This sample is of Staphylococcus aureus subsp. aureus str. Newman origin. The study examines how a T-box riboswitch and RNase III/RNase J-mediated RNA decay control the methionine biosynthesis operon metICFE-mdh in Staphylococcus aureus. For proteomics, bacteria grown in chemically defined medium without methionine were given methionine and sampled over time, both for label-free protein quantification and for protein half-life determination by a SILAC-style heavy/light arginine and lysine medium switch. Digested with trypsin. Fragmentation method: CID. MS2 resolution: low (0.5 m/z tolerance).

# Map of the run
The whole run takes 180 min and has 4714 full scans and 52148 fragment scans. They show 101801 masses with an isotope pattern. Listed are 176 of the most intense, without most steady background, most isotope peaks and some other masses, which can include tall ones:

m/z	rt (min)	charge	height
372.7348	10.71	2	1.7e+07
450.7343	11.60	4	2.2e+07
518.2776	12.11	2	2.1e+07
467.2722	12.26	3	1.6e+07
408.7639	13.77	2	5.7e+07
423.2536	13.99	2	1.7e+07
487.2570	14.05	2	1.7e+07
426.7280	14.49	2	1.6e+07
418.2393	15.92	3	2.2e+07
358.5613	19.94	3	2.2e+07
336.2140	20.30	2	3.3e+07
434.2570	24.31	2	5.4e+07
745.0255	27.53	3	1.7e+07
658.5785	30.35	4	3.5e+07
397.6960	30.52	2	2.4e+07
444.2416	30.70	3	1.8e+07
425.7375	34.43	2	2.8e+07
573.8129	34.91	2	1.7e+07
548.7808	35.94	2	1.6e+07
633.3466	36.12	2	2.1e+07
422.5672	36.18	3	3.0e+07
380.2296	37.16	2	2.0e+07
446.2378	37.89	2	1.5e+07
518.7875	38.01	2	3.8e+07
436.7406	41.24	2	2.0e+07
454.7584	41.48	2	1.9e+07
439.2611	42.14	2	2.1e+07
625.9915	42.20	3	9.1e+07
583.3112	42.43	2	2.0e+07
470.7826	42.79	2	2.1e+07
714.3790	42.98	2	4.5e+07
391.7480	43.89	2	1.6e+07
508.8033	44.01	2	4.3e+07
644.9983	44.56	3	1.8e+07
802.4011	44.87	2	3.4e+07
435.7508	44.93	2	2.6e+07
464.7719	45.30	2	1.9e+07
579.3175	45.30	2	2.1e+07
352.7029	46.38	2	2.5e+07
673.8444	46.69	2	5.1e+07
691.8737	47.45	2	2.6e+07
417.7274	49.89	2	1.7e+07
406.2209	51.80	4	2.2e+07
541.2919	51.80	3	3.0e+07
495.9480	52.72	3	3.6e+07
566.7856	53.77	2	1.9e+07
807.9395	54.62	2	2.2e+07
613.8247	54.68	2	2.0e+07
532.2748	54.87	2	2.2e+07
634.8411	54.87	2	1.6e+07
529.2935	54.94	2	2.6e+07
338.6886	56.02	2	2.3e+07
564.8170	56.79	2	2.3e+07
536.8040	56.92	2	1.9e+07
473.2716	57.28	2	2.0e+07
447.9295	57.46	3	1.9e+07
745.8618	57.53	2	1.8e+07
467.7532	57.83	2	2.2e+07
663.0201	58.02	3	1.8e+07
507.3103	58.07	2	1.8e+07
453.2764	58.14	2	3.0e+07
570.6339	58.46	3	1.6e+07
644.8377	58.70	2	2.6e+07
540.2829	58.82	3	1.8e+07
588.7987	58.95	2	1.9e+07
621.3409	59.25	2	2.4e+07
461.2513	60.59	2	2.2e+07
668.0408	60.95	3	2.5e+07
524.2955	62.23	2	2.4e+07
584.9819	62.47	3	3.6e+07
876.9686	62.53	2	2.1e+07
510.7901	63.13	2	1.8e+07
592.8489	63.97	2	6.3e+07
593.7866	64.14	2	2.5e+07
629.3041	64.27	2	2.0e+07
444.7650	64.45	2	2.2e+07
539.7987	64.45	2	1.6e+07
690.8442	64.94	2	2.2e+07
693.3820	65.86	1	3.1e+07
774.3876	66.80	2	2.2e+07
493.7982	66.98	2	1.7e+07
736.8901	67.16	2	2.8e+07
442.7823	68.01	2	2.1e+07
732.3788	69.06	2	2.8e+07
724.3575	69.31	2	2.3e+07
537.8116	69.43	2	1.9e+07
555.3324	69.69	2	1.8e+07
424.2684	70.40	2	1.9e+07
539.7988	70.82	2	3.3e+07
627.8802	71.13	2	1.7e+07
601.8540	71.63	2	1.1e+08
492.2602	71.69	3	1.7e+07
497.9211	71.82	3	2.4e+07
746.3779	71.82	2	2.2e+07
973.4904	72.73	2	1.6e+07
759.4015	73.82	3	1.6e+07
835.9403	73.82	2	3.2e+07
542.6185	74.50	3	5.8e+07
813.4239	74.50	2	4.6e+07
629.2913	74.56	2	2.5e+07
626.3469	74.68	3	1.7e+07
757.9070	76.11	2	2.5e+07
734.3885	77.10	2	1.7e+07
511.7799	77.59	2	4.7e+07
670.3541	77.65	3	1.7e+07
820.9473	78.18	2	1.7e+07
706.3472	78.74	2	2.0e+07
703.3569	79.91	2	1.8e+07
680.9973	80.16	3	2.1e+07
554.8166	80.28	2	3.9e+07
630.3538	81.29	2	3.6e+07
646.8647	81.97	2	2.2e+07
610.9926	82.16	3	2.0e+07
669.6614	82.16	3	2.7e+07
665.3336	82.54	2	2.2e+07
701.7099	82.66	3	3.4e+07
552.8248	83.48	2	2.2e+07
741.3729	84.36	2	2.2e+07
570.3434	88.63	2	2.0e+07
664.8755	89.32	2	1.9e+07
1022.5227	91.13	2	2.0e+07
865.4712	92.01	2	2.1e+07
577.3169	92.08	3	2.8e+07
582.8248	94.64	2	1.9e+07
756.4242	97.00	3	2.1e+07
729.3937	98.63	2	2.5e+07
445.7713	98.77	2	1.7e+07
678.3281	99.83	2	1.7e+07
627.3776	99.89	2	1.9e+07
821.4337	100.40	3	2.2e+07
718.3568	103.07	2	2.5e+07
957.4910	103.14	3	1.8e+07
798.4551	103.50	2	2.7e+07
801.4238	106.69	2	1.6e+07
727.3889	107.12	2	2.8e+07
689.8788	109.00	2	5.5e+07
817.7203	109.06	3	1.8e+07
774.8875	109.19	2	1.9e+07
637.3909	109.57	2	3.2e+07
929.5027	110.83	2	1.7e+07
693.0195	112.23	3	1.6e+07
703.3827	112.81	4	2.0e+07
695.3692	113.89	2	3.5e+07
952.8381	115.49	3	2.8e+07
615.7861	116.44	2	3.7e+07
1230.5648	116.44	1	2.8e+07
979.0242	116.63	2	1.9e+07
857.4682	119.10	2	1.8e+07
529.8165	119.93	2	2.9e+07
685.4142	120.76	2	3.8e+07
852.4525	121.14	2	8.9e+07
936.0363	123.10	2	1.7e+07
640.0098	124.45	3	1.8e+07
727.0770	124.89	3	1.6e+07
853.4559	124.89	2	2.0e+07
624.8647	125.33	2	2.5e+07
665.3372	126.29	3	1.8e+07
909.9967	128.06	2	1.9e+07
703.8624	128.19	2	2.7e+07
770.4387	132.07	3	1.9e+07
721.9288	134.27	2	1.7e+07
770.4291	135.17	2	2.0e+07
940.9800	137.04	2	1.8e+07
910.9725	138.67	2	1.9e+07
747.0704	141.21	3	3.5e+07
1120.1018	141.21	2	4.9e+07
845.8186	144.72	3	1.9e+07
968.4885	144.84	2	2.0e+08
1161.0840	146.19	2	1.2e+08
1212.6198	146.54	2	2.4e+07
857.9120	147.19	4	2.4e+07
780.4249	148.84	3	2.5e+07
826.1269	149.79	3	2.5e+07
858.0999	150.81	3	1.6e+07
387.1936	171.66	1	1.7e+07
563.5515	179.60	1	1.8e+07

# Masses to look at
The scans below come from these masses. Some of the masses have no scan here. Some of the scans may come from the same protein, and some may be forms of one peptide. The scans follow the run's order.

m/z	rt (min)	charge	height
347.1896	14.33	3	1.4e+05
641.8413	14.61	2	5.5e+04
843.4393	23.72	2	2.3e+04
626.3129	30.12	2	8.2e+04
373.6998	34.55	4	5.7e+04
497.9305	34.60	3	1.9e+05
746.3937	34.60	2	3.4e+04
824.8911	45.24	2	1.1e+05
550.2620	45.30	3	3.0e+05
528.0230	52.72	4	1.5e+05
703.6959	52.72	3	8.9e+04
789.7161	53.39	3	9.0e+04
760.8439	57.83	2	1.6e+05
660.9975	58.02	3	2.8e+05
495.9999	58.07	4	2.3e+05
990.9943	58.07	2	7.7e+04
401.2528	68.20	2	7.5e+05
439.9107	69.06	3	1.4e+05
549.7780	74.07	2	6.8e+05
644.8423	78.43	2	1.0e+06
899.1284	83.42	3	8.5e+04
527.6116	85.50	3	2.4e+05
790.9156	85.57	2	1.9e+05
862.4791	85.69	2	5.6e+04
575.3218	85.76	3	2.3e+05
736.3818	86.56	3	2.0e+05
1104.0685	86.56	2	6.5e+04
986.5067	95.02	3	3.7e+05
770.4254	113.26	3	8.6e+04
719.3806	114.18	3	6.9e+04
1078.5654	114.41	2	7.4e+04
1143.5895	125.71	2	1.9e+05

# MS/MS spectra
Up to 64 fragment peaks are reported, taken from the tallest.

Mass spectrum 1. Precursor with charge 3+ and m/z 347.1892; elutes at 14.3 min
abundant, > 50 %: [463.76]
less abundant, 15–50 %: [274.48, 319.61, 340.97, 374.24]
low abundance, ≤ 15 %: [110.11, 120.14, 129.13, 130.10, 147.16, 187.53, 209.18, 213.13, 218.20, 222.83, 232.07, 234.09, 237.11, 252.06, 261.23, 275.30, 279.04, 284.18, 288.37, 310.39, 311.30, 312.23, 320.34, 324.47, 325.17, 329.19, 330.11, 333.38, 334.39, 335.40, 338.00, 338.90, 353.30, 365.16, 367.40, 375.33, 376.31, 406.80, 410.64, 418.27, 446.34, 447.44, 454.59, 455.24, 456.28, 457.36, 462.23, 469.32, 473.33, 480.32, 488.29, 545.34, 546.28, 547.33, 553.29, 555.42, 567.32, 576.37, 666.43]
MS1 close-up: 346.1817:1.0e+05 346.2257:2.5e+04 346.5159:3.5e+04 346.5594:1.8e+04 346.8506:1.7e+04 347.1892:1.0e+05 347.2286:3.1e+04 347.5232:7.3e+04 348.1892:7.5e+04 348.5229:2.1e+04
Marked peaks: 147.16 [y1] | 261.23 [y2] | 374.24 [y3] | 473.33 [y4] | 237.11 [y4^2] | 406.80 [y7^2] | 463.76 [y8^2] | 365.16 [b3] | 567.32 [b5] | 284.18 [b5^2] | 666.43 [b6] | 129.13 [y1-H2O] | 329.19 [y6-H2O^2] | 110.11 [Imm-H] | 375.33 [y3 isotope]
Proposed peptide: INHSDVLNK
Match confidence: 0.99

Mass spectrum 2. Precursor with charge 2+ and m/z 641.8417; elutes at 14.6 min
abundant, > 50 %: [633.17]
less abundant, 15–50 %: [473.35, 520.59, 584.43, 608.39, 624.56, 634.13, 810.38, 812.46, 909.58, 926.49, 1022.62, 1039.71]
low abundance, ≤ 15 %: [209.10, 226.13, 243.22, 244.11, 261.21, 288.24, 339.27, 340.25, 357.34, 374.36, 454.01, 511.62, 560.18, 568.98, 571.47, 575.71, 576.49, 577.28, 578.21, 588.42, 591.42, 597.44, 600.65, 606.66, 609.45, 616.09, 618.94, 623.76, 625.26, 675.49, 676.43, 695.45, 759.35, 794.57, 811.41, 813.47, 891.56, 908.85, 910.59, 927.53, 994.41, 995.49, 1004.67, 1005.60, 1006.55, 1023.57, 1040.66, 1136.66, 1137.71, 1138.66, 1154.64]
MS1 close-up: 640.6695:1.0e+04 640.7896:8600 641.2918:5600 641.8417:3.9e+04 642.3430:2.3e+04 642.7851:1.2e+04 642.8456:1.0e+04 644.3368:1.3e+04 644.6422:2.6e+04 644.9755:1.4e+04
Compared with scan 1, this peptide measures about 243.12 Da heavier. Recurring here: scan 1's y2, y3 and y4. Shifted by that mass: that scan's b3 to 608.39 (b5 here), b5 to 810.38 (b7 here), b6 to 909.58 (b8 here).
Marked peaks: 261.21 [y2] | 374.36 [y3] | 473.35 [y4] | 588.42 [y5] | 675.49 [y6] | 812.46 [y7] | 926.49 [y8] | 1039.71 [y9] | 520.59 [y9^2] | 584.43 [y10^2] | 357.34 [b3] | 608.39 [b5] | 695.45 [b6] | 810.38 [b7] | 909.58 [b8] | 1022.62 [b9] | 1136.66 [b10] | 568.98 [b10^2] | 243.22 [y2-H2O] | 571.47 [y5-NH3] | 794.57 [y7-H2O] | 226.13 [b2-H2O] | 339.27 [b3-H2O] | 591.42 [b5-NH3] | 891.56 [b8-H2O] | 1004.67 [b9-H2O] | 633.17 [prec-H2O^2] | 676.43 [y6 isotope] | 811.41 [b7 isotope] | 813.47 [y7 isotope] | 910.59 [b8 isotope] | 927.53 [y8 isotope] | 1023.57 [b9 isotope] | 1040.66 [y9 isotope] | 1137.71 [b10 isotope]
Proposed peptide: DKINHSDVLNK
Match confidence: 0.99

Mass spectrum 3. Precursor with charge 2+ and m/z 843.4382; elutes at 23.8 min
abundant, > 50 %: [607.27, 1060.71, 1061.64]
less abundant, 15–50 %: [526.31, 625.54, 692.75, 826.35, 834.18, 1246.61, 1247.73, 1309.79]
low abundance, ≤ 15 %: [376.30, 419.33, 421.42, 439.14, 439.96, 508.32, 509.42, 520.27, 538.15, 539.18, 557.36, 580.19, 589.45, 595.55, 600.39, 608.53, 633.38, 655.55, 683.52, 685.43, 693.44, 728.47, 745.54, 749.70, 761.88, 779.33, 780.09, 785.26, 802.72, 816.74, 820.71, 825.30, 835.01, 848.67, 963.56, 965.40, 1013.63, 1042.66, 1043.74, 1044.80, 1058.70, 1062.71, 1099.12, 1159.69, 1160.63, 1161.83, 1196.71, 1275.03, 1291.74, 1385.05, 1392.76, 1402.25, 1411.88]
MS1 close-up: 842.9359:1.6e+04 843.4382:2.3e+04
Marked peaks: 376.30 [y3] | 848.67 [y7] | 963.56 [y8] | 1060.71 [y9] | 1159.69 [y10] | 1246.61 [y11] | 692.75 [y12^2] | 526.31 [b5] | 625.54 [b6] | 1196.71 [b11] | 1309.79 [b12] | 1042.66 [y9-H2O] | 421.42 [b4-H2O] | 508.32 [b5-H2O] | 607.27 [b6-H2O] | 1291.74 [b12-H2O] | 1392.76 [b13-H2O] | 834.18 [prec-H2O^2] | 509.42 [b5-H2O isotope] | 1061.64 [y9 isotope] | 1160.63 [y10 isotope]
Proposed peptide: STLHSVPDC(+57.02)QAITKK isolated at M+1
Match confidence: 0.99

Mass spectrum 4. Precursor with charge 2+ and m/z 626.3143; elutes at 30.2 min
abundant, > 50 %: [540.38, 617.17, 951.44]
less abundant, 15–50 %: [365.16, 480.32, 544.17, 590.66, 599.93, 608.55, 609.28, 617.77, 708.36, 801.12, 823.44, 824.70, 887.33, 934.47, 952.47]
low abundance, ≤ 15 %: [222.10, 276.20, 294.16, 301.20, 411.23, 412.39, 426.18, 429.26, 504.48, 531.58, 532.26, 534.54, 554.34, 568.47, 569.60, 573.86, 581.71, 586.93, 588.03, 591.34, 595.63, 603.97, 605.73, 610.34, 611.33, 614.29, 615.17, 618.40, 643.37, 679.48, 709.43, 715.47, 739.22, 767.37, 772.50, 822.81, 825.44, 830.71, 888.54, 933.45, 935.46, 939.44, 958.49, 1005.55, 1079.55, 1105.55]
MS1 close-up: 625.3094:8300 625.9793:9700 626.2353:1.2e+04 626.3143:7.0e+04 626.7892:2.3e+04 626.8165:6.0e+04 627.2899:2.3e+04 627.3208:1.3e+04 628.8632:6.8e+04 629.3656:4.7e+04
Marked peaks: 294.16 [y2] | 365.16 [y3] | 480.32 [y4] | 609.28 [y5] | 708.36 [y6] | 823.44 [y7] | 951.44 [y8] | 1079.55 [y9] | 540.38 [y9^2] | 590.66 [y10^2] | 301.20 [b3] | 429.26 [b4] | 643.37 [b6] | 772.50 [b7] | 887.33 [b8] | 958.49 [b9] | 1105.55 [b10] | 276.20 [y2-H2O] | 933.45 [y8-H2O] | 934.47 [y8-NH3] | 411.23 [b4-H2O] | 617.17 [prec-H2O^2] | 610.34 [y5 isotope] | 709.43 [y6 isotope] | 935.46 [y8-NH3 isotope] | 952.47 [y8 isotope]
Proposed peptide: ATKQDVEDAFK
Match confidence: 0.99

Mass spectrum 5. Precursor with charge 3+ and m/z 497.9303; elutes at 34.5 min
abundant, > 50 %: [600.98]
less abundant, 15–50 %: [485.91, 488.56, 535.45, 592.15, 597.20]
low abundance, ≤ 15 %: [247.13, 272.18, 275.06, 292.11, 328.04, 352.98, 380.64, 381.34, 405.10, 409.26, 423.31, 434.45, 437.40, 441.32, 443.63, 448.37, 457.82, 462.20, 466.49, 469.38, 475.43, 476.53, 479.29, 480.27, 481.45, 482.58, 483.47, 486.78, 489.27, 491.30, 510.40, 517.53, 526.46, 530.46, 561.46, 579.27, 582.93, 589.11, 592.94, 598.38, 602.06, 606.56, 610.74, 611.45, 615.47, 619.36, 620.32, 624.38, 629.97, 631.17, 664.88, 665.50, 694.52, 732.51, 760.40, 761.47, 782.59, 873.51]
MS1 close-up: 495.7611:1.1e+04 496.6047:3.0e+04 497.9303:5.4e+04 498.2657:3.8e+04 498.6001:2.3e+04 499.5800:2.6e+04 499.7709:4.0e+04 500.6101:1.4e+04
Marked peaks: 272.18 [y2] | 409.26 [y3] | 510.40 [y4] | 597.20 [y5] | 760.40 [y6] | 380.64 [y6^2] | 873.51 [y7] | 535.45 [y9^2] | 600.98 [y10^2] | 292.11 [b2] | 423.31 [b3] | 619.36 [b5] | 732.51 [b6] | 598.38 [y5 isotope] | 620.32 [b5 isotope] | 761.47 [y6 isotope]
Proposed peptide: YKMPVIYSTHPR
Match confidence: 0.99

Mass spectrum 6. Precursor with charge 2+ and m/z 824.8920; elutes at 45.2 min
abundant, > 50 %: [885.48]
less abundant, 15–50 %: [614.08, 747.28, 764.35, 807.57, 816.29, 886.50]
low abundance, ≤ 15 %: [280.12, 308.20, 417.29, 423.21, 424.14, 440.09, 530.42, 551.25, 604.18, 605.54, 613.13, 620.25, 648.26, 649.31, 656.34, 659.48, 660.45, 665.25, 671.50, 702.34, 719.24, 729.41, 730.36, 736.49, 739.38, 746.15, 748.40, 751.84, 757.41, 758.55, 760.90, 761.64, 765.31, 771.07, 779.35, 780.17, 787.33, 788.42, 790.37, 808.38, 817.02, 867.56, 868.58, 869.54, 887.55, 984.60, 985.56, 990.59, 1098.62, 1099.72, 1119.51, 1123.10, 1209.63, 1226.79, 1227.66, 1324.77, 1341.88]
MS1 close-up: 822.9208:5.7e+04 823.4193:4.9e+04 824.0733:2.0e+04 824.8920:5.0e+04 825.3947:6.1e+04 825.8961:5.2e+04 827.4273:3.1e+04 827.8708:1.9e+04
Marked peaks: 417.29 [y3] | 530.42 [y4] | 659.48 [y5] | 788.42 [y6] | 885.48 [y7] | 984.60 [y8] | 1098.62 [y9] | 1226.79 [y10] | 614.08 [y10^2] | 1341.88 [y11] | 671.50 [y11^2] | 308.20 [b2] | 423.21 [b3] | 551.25 [b4] | 665.25 [b5] | 764.35 [b6] | 1119.51 [b9] | 867.56 [y7-H2O] | 1209.63 [y10-NH3] | 648.26 [b5-NH3] | 747.28 [b6-NH3] | 280.12 [a2] | 816.29 [prec-H2O^2] | 649.31 [b5-NH3 isotope] | 660.45 [y5 isotope] | 748.40 [b6-NH3 isotope] | 765.31 [b6 isotope] | 886.50 [y7 isotope] | 985.56 [y8 isotope] | 1099.72 [y9 isotope] | 1227.66 [y10 isotope]
Proposed peptide: C(+57.02)FDQNVPEEINRK
Match confidence: 0.99

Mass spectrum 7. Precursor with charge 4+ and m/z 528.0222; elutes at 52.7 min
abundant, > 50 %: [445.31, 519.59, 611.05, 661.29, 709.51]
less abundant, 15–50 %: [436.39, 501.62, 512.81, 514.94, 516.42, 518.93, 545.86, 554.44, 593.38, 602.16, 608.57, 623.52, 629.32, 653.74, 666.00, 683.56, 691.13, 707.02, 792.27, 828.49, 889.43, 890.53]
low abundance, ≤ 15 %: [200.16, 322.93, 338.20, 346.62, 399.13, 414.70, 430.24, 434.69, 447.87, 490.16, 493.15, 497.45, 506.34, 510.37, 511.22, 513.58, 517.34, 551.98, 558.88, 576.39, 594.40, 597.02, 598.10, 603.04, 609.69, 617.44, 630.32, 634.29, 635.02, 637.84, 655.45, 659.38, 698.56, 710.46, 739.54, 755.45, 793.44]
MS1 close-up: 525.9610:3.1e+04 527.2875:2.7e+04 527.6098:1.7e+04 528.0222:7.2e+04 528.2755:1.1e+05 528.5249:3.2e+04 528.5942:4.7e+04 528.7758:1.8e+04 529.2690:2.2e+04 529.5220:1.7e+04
Marked peaks: 399.13 [y3] | 629.32 [y5] | 792.27 [y6] | 889.43 [y7] | 445.31 [y7^2] | 558.88 [y9^2] | 608.57 [y10^2] | 666.00 [y11^2] | 709.51 [y12^2] | 623.52 [y16^3] | 661.29 [y17^3] | 593.38 [b5] | 447.87 [b8^2] | 497.45 [b9^2] | 554.44 [b10^2] | 611.05 [b11^2] | 659.38 [b12^2] | 594.40 [b5 isotope] | 630.32 [y5 isotope] | 793.44 [y6 isotope] | 890.53 [y7 isotope]
Proposed peptide: KIVDHVSDVNLPYTEHSR
Match confidence: 0.99

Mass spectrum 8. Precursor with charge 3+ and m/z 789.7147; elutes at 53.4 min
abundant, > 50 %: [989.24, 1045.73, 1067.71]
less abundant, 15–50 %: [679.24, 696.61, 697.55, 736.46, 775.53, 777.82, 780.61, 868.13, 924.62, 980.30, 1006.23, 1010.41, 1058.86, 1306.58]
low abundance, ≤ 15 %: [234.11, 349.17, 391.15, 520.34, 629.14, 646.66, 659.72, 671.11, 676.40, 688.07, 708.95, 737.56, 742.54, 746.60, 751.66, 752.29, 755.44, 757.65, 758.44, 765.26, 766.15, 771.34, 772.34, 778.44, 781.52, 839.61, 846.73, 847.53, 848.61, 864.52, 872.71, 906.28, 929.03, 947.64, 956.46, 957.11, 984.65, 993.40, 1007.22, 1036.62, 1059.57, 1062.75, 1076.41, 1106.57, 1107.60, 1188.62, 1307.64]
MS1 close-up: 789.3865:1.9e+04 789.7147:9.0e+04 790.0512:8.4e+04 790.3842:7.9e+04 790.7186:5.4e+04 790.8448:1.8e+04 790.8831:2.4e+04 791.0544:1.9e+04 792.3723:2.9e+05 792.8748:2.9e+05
Marked peaks: 234.11 [y2] | 349.17 [y3] | 679.24 [y7] | 736.46 [y8] | 993.40 [y10] | 1106.57 [y11] | 646.66 [y13^2] | 775.53 [y15^2] | 839.61 [y16^2] | 868.13 [y17^2] | 924.62 [y18^2] | 989.24 [y19^2] | 1045.73 [y20^2] | 697.55 [y20^3] | 391.15 [b3] | 520.34 [b4] | 947.64 [b8] | 1076.41 [b9] | 688.07 [b12^2] | 1010.41 [b19^2] | 1067.71 [b20^2] | 1036.62 [y20-H2O^2] | 1059.57 [b9-NH3] | 737.56 [y8 isotope] | 1107.60 [y11 isotope]
Proposed peptide: NYIEIGKEEGKLEQGGGTDDSK
Match confidence: 0.99

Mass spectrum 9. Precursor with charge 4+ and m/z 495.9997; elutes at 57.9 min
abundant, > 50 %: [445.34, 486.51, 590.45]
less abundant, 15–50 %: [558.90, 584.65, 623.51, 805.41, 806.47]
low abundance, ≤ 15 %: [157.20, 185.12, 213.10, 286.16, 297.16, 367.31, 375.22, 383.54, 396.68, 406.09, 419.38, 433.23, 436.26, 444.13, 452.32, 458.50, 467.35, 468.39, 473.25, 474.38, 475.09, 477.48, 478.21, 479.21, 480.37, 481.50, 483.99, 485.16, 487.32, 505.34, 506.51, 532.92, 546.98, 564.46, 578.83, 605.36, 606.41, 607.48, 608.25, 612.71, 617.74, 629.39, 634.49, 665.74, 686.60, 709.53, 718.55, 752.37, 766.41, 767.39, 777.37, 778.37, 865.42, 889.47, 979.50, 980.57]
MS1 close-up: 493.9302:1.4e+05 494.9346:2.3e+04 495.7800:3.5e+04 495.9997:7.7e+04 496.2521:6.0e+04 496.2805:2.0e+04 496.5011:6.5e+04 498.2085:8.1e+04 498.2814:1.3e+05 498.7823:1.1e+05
Relative to scan 7, the neutral mass is about 128.09 Da lighter. Recurring here: that scan's y5, y7, y7^2, y9^2, y12^2 and y16^3. Shifted by that mass, divided by the ion's charge: scan 7's b9^2 to 433.23 (b8^2 here), b11^2 to 546.98 (b10^2 here).
Marked peaks: 629.39 [y5] | 889.47 [y7] | 445.34 [y7^2] | 558.90 [y9^2] | 709.53 [y12^2] | 473.25 [y12^3] | 590.45 [y15^3] | 623.51 [y16^3] | 213.10 [b2] | 564.46 [b5] | 766.41 [b7] | 865.42 [b8] | 433.23 [b8^2] | 979.50 [b9] | 546.98 [b10^2] | 185.12 [a2] | 584.65 [y15-H2O^3 or y15-NH3^3] | 767.39 [b7 isotope] | 980.57 [b9 isotope]
Proposed peptide: IVDHVSDVNLPYTEHSR
Match confidence: 0.99

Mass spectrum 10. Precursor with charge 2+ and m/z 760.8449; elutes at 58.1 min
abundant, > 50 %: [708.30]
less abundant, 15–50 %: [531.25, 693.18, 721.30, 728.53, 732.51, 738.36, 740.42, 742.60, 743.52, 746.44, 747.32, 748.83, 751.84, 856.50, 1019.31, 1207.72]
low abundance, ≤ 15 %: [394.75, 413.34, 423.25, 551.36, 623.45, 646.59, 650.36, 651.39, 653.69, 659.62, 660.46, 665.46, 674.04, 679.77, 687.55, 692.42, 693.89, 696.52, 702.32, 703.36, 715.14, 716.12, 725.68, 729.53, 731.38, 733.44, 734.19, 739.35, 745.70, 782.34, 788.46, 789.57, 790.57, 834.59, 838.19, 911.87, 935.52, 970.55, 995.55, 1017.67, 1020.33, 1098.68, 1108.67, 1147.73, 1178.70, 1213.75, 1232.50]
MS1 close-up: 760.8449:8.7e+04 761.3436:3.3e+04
Against scan 6, this peptide measures about 128.09 Da lighter. Shared peaks include that scan's b3, b4 and b5. Moved by the same mass: scan 6's y5 to 531.25 (y4 here), y6 to 660.46 (y5 here), y8 to 856.50 (y7 here), y9 to 970.55 (y8 here), y10 to 1098.68 (y9 here).
Marked peaks: 531.25 [y4] | 660.46 [y5] | 856.50 [y7] | 970.55 [y8] | 1098.68 [y9] | 1213.75 [y10] | 423.25 [b3] | 551.36 [b4] | 665.46 [b5] | 1232.50 [b10] | 740.42 [y6-NH3] | 746.44 [b6-H2O] | 747.32 [b6-NH3] | 751.84 [prec-H2O^2]
Proposed peptide: C(+57.02)FDQNVPEEINR
Match confidence: 0.99

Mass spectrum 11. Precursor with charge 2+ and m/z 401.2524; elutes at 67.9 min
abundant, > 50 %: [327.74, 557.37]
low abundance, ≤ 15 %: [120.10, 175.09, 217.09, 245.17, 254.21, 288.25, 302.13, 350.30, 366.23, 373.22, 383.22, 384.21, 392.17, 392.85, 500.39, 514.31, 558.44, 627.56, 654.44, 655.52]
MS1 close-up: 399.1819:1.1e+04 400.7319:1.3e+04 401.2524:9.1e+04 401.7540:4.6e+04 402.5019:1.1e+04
Marked peaks: 175.09 [y1] | 288.25 [y2] | 500.39 [y4] | 557.37 [y5] | 654.44 [y6] | 327.74 [y6^2] | 245.17 [b2] | 302.13 [b3] | 514.31 [b5] | 217.09 [a2] | 373.22 [a4] | 392.17 [prec-H2O^2] | 558.44 [y5 isotope] | 655.52 [y6 isotope]
Proposed peptide: FPGVLIR
Match confidence: 0.99

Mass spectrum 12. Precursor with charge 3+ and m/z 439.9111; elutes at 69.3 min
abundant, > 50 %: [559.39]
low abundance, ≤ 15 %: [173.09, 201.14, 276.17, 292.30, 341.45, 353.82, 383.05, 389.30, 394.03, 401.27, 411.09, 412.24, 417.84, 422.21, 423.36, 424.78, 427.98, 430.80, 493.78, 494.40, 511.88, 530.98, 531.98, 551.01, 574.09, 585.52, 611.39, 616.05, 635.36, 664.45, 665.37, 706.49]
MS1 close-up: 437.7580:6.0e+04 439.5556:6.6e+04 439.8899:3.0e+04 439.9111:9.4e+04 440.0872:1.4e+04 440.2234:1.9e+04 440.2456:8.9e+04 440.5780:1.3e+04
Marked peaks: 493.78 [y9^2] | 559.39 [y10^2] | 201.14 [b2] | 173.09 [a2]
Proposed peptide: SLMNAINDIAKK
Match confidence: 0.90

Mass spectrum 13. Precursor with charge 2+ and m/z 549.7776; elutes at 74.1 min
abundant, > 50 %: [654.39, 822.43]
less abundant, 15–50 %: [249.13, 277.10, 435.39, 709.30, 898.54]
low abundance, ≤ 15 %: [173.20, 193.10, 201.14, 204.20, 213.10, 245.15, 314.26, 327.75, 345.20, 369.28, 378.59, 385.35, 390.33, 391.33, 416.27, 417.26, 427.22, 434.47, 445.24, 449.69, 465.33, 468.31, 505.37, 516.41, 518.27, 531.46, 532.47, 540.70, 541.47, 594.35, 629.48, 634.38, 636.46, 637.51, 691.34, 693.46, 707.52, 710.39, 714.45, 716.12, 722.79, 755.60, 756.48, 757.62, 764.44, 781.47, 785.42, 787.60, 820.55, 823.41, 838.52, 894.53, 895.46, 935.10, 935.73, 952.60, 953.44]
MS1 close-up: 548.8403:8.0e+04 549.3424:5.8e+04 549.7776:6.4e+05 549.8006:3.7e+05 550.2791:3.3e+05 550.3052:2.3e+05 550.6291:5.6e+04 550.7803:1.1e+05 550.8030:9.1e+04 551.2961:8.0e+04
Marked peaks: 465.33 [y4] | 594.35 [y5] | 709.30 [y6] | 822.43 [y7] | 277.10 [b2] | 390.33 [b3] | 505.37 [b4] | 634.38 [b5] | 249.13 [a2] | 710.39 [y6 isotope] | 823.41 [y7 isotope]
Proposed peptide: YLLDEGFNK
Match confidence: 0.99

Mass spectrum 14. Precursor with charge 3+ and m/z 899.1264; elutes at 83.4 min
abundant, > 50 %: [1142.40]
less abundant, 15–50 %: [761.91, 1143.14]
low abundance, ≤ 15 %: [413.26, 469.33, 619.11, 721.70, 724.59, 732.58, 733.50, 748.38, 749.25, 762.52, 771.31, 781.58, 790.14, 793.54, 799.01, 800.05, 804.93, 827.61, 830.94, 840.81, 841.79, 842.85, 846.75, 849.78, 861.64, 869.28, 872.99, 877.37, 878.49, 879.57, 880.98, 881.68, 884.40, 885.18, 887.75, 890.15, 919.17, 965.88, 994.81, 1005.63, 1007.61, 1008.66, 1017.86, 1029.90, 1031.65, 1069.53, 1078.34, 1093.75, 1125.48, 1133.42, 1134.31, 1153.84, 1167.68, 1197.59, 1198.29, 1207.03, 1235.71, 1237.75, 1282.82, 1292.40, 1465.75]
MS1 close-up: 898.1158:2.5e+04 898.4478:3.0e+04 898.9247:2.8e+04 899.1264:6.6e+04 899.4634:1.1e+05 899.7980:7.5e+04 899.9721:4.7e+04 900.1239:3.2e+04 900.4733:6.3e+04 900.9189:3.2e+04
Marked peaks: 721.70 [y12^2] | 827.61 [y14^2] | 884.40 [y15^2] | 965.88 [y16^2] | 1029.90 [y17^2] | 1093.75 [y18^2] | 1142.40 [y19^2] | 1207.03 [y20^2] | 413.26 [b4] | 1153.84 [b20^2] | 799.01 [y20-H2O^3] | 1282.82 [y22-H2O^2] | 748.38 [b7-H2O] | 761.91 [y19^3 or y13-H2O^2] | 749.25 [b7-H2O isotope]
Proposed peptide: LGLEPQQYILVSAHREENIDNEK
Match confidence: 0.99

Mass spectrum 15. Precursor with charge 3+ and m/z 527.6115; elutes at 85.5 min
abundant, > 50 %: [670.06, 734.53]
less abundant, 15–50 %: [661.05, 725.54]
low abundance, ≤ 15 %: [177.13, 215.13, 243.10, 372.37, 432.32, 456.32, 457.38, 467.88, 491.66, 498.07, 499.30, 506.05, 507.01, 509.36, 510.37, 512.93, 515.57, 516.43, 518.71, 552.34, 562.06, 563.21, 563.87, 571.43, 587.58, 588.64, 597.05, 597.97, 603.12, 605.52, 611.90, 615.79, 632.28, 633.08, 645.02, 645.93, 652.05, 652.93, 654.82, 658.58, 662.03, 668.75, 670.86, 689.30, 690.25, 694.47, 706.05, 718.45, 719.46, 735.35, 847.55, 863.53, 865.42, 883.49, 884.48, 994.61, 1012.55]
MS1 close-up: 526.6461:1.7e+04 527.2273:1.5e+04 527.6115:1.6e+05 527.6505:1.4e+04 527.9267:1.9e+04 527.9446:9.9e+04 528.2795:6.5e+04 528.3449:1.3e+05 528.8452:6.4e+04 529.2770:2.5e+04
Marked peaks: 456.32 [y4] | 718.45 [y6] | 994.61 [y8] | 605.52 [y10^2] | 670.06 [y11^2] | 243.10 [b2] | 432.32 [b7^2] | 506.05 [b8^2] | 563.21 [b9^2] | 661.05 [y11-H2O^2] | 725.54 [y12-H2O^2] | 215.13 [a2] | 734.53 [y12^2 or b6] | 457.38 [y4 isotope] | 719.46 [y6 isotope]
Proposed peptide: IEESKFEFDPLVK
Match confidence: 0.99

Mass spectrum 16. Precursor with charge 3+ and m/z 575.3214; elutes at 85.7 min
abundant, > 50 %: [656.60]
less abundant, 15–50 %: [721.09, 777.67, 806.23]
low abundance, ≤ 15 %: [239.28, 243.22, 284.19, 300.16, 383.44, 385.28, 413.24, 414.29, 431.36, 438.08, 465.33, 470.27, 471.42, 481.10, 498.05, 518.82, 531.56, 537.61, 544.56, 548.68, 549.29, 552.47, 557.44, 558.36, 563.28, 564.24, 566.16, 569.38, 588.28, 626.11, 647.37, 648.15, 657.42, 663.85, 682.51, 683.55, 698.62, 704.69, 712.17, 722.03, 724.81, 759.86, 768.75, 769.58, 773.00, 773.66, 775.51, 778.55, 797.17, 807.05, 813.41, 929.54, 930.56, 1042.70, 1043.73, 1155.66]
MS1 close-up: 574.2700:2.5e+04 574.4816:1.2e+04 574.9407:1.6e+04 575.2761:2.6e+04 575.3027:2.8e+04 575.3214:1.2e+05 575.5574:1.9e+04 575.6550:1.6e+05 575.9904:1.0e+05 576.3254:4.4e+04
Compared with scan 14, this peptide measures about 971.41 Da lighter. Shared peaks include that scan's b4. Moved by the same mass, divided by the ion's charge: that scan's y19^2 to 656.60 (y11^2 here), y20^2 to 721.09 (y12^2 here).
Marked peaks: 470.27 [y4] | 682.51 [y6] | 656.60 [y11^2] | 721.09 [y12^2] | 777.67 [y13^2] | 518.82 [y13^3] | 806.23 [y14^2] | 284.19 [b3] | 413.24 [b4] | 929.54 [b8] | 1042.70 [b9] | 1155.66 [b10] | 712.17 [y12-H2O^2] | 797.17 [y14-H2O^2] | 385.28 [a4] | 414.29 [b4 isotope] | 471.42 [y4 isotope] | 683.55 [y6 isotope] | 930.56 [b8 isotope] | 1043.73 [b9 isotope]
Proposed peptide: LGLEPQQYILVSAHR
Match confidence: 0.99

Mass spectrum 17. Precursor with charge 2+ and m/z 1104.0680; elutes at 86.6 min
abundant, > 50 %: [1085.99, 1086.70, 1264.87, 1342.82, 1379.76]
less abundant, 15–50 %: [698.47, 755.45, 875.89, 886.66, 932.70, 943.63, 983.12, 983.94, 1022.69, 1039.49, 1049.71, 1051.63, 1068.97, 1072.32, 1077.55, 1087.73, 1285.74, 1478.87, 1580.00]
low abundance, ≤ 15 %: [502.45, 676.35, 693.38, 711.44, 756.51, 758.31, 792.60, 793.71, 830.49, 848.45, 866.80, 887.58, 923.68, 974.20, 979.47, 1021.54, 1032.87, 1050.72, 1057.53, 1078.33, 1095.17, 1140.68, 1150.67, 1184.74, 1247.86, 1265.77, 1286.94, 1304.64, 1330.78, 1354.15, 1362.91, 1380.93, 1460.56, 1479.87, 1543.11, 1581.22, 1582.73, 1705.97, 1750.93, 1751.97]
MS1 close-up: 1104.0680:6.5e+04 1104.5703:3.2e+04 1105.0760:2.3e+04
Marked peaks: 502.45 [y4] | 698.47 [y6] | 755.45 [y7] | 886.66 [y8] | 1049.71 [y9] | 1150.67 [y10] | 1264.87 [y11] | 1379.76 [y12] | 1478.87 [y13] | 1580.00 [y14] | 1750.93 [y16] | 932.70 [y17^2] | 983.12 [y18^2] | 943.63 [b9] | 1057.53 [b10] | 1705.97 [b16] | 1247.86 [y11-NH3] | 711.44 [b7-H2O] | 1140.68 [b11-H2O] | 1304.64 [b12-NH3] | 1039.49 [b10-H2O or y19^2] | 1095.17 [prec-H2O^2] | 756.51 [y7 isotope] | 887.58 [y8 isotope] | 1050.72 [y9 isotope] | 1265.77 [y11 isotope] | 1380.93 [y12 isotope] | 1479.87 [y13 isotope] | 1751.97 [y16 isotope]
Proposed peptide: ELTLGNTVDNTYMGPVINKK
Match confidence: 0.99

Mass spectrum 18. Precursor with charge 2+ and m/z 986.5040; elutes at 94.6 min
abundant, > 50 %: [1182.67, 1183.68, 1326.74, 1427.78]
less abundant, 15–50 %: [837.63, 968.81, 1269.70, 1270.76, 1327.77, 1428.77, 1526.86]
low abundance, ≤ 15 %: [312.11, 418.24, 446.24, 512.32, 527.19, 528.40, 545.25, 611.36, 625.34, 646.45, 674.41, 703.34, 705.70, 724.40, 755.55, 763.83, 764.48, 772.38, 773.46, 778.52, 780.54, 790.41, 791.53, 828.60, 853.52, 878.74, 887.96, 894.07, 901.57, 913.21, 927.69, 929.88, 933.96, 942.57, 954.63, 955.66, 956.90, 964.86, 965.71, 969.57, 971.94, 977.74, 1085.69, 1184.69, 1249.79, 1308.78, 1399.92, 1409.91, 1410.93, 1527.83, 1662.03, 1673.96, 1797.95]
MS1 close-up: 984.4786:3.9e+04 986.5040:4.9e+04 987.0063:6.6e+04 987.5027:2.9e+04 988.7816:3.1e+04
Marked peaks: 312.11 [y2] | 512.32 [y4] | 625.34 [y5] | 724.40 [y6] | 853.52 [y7] | 954.63 [y8] | 1085.69 [y9] | 1182.67 [y10] | 1269.70 [y11] | 1326.74 [y12] | 1427.78 [y13] | 1526.86 [y14] | 1673.96 [y15] | 837.63 [y15^2] | 894.07 [y16^2] | 446.24 [b4] | 545.25 [b5] | 646.45 [b6] | 703.34 [b7] | 790.41 [b8] | 1797.95 [b17] | 1308.78 [y12-H2O] | 528.40 [b5-NH3] | 772.38 [b8-H2O] | 418.24 [a4] | 977.74 [prec-H2O^2] | 791.53 [b8 isotope] | 1183.68 [y10 isotope] | 1270.76 [y11 isotope] | 1327.77 [y12 isotope] | 1428.77 [y13 isotope] | 1527.83 [y14 isotope]
Proposed peptide: ANIFVTGSPMTEVIEAHR
Match confidence: 0.99

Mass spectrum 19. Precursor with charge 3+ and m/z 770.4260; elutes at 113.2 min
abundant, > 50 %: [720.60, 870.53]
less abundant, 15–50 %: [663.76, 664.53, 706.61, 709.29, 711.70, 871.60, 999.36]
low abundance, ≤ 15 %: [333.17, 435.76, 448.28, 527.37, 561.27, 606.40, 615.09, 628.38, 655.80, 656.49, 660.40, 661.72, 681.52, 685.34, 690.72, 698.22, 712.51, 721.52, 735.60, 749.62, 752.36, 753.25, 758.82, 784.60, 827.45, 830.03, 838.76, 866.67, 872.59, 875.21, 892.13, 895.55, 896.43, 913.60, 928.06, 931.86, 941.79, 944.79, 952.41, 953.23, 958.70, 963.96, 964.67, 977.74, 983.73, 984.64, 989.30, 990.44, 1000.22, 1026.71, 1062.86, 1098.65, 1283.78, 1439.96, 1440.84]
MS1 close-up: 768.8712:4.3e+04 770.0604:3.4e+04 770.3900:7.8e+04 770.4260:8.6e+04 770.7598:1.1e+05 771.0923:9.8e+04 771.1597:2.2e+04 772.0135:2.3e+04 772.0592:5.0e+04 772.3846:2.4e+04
Marked peaks: 333.17 [y3] | 448.28 [y4] | 561.27 [y5] | 660.40 [y6] | 870.53 [y8] | 983.73 [y9] | 1098.65 [y10] | 1283.78 [y12] | 827.45 [y15^2] | 892.13 [y16^2] | 941.79 [y17^2] | 999.36 [y18^2] | 1062.86 [y19^2] | 709.29 [y19^3] | 527.37 [b5] | 656.49 [b6] | 784.60 [b7] | 913.60 [b8] | 1026.71 [b9] | 606.40 [b11^2] | 663.76 [b12^2] | 1439.96 [b13] | 720.60 [b13^2] | 875.21 [b16^2] | 931.86 [b17^2] | 989.30 [b18^2] | 895.55 [b8-H2O] | 711.70 [b13-H2O^2] | 871.60 [y8 isotope] | 1440.84 [b13 isotope]
Proposed peptide: ALKDVEKELGQDIPLVIN(+0.98)GEK
Match confidence: 0.98

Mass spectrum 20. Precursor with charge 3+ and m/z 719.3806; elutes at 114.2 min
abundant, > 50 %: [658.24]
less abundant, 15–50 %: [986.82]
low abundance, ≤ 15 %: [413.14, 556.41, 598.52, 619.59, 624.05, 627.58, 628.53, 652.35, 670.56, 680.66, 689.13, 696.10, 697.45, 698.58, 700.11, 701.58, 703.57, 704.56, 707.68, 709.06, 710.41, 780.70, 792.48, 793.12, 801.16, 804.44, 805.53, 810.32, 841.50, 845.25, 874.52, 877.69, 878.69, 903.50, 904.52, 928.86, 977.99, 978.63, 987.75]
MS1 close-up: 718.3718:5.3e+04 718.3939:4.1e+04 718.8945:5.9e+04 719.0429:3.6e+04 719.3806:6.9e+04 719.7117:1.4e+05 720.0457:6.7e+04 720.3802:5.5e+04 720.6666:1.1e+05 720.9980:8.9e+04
Marked peaks: 556.41 [y5] | 703.57 [y6] | 680.66 [y12^2] | 780.70 [y14^2] | 845.25 [y15^2] | 986.82 [y17^2] | 658.24 [y17^3] | 801.16 [b14^2] | 704.56 [y6 isotope]
Proposed peptide: ALPWESIIDKEGNFPVQGR
Match confidence: 0.90

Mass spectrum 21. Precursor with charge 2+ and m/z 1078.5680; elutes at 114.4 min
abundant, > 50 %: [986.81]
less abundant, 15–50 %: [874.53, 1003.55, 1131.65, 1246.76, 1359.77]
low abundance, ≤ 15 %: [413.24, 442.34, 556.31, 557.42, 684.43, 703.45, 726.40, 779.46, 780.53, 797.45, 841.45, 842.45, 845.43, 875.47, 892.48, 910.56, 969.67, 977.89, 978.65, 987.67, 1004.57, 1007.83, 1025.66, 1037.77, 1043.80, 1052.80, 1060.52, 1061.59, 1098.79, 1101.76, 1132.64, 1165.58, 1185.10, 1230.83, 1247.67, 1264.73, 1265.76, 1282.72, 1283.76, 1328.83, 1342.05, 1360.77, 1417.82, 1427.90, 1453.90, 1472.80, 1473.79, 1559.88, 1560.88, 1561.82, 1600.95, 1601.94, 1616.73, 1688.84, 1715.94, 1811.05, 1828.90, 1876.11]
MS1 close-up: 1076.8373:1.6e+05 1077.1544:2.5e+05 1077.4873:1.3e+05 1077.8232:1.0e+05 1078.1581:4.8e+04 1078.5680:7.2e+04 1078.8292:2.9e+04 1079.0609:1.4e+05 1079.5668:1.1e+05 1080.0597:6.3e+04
Same neutral mass as scan 20, at another charge and at about the same time. Recurring here: that scan's y5, y6 and y17^2.
Marked peaks: 556.31 [y5] | 703.45 [y6] | 874.53 [y8] | 1003.55 [y9] | 1131.65 [y10] | 1246.76 [y11] | 1359.77 [y12] | 1472.80 [y13] | 1559.88 [y14] | 1688.84 [y15] | 986.81 [y17^2] | 684.43 [b6] | 797.45 [b7] | 910.56 [b8] | 1025.66 [b9] | 1282.72 [b11] | 1453.90 [b13] | 1600.95 [b14] | 442.34 [y4-NH3] | 779.46 [b7-H2O] | 892.48 [b8-H2O] | 1264.73 [b11-H2O] | 557.42 [y5 isotope] | 875.47 [y8 isotope] | 1004.57 [y9 isotope] | 1132.64 [y10 isotope] | 1247.67 [y11 isotope] | 1283.76 [b11 isotope] | 1360.77 [y12 isotope] | 1473.79 [y13 isotope] | 1560.88 [y14 isotope] | 1601.94 [b14 isotope]
Proposed peptide: ALPWESIIDKEGNFPVQGR
Match confidence: 0.90

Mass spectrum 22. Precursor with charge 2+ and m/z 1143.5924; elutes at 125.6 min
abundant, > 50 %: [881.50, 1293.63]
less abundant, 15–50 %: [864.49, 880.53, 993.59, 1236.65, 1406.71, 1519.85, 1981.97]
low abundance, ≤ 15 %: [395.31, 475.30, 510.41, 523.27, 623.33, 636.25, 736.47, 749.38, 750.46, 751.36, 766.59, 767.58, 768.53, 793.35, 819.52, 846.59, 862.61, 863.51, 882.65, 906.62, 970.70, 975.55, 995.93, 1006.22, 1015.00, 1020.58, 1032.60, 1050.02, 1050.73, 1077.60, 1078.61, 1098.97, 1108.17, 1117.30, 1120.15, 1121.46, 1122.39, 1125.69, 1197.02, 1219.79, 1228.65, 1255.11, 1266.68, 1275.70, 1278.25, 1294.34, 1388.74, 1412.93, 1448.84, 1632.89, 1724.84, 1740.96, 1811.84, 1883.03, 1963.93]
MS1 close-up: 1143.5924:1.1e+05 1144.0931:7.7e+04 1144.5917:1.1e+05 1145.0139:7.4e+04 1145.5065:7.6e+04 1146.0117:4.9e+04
Marked peaks: 475.30 [y5] | 819.52 [y8] | 906.62 [y9] | 1020.58 [y10] | 1121.46 [y11] | 1236.65 [y12] | 1293.63 [y13] | 1406.71 [y14] | 1519.85 [y15] | 1632.89 [y16] | 1015.00 [y20^2] | 880.53 [b8] | 993.59 [b9] | 1050.73 [b10] | 1266.68 [b12] | 1740.96 [b16] | 1811.84 [b17] | 1883.03 [b18] | 1981.97 [b19] | 1275.70 [y13-H2O] | 1388.74 [y14-H2O] | 864.49 [y17-H2O^2] | 523.27 [b5-H2O] | 636.25 [b6-H2O] | 749.38 [b7-H2O] | 862.61 [b8-H2O] | 863.51 [b8-NH3] | 975.55 [b9-H2O] | 1032.60 [b10-H2O] | 1963.93 [b19-H2O] | 1122.39 [y11 isotope]
Proposed peptide: EQPDALLILGDTNSC(+57.02)LAAVSAK
Match confidence: 0.90

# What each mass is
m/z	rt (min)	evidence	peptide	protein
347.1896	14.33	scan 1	INHSDVLNK	capG
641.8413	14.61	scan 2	DKINHSDVLNK	capG
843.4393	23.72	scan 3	STLHSVPDC(+57.02)QAITKK isolated at M+1	Uncharacterized protein (A0A0H3KCS1)
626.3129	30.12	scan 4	ATKQDVEDAFK	rocA
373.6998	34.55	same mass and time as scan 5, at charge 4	YKMPVIYSTHPR	capG
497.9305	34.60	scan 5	YKMPVIYSTHPR	capG
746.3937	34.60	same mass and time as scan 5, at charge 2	YKMPVIYSTHPR	capG
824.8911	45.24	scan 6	C(+57.02)FDQNVPEEINRK	capG
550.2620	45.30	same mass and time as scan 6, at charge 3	C(+57.02)FDQNVPEEINRK	capG
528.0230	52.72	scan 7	KIVDHVSDVNLPYTEHSR	capG
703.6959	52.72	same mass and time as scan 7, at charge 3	KIVDHVSDVNLPYTEHSR	capG
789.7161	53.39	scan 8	NYIEIGKEEGKLEQGGGTDDSK	rocA
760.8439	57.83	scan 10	C(+57.02)FDQNVPEEINR	capG
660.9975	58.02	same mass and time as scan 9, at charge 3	IVDHVSDVNLPYTEHSR	capG
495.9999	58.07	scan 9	IVDHVSDVNLPYTEHSR	capG
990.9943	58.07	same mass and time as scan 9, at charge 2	IVDHVSDVNLPYTEHSR	capG
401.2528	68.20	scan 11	FPGVLIR	capG
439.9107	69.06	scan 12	SLMNAINDIAKK	capG
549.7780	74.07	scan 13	YLLDEGFNK	capG
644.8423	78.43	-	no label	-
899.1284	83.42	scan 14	LGLEPQQYILVSAHREENIDNEK	capG
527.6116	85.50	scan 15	IEESKFEFDPLVK	capG
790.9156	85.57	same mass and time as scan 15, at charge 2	IEESKFEFDPLVK	capG
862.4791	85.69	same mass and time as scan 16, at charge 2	LGLEPQQYILVSAHR	capG
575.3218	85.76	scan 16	LGLEPQQYILVSAHR	capG
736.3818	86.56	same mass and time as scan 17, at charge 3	ELTLGNTVDNTYMGPVINKK	rocA
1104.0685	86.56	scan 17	ELTLGNTVDNTYMGPVINKK	rocA
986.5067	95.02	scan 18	ANIFVTGSPMTEVIEAHR	capG
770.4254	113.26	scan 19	ALKDVEKELGQDIPLVIN(+0.98)GEK	rocA
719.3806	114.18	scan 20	ALPWESIIDKEGNFPVQGR	Uncharacterized protein (A0A0H3KCS1)
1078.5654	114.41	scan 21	ALPWESIIDKEGNFPVQGR	Uncharacterized protein (A0A0H3KCS1)
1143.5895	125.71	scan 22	EQPDALLILGDTNSC(+57.02)LAAVSAK	capG

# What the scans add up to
- Scans 1, 2, 5, 6, 7, 9, 10, 11, 12, 13, 14, 15, 16, 18 and 22: 15 peptides of Capsular polysaccharide synthesis enzyme CapG (capG, A0A0H3K5M7). These scans cover residues 87-108, 123-152, 154-214, 218-241, 246-258 and 294-300 of its 374 residues.
- Scans 3, 20 and 21: 2 peptides of Uncharacterized protein (NWMN_1354, A0A0H3KCS1). These scans cover residues 77-95 and 99-113 of its 381 residues.
- Scans 4, 8, 17 and 19: 4 peptides of 1-pyrroline-5-carboxylate dehydrogenase (rocA, A6QK44). These scans cover residues 25-45, 70-80, 346-365 and 372-393 of its 514 residues.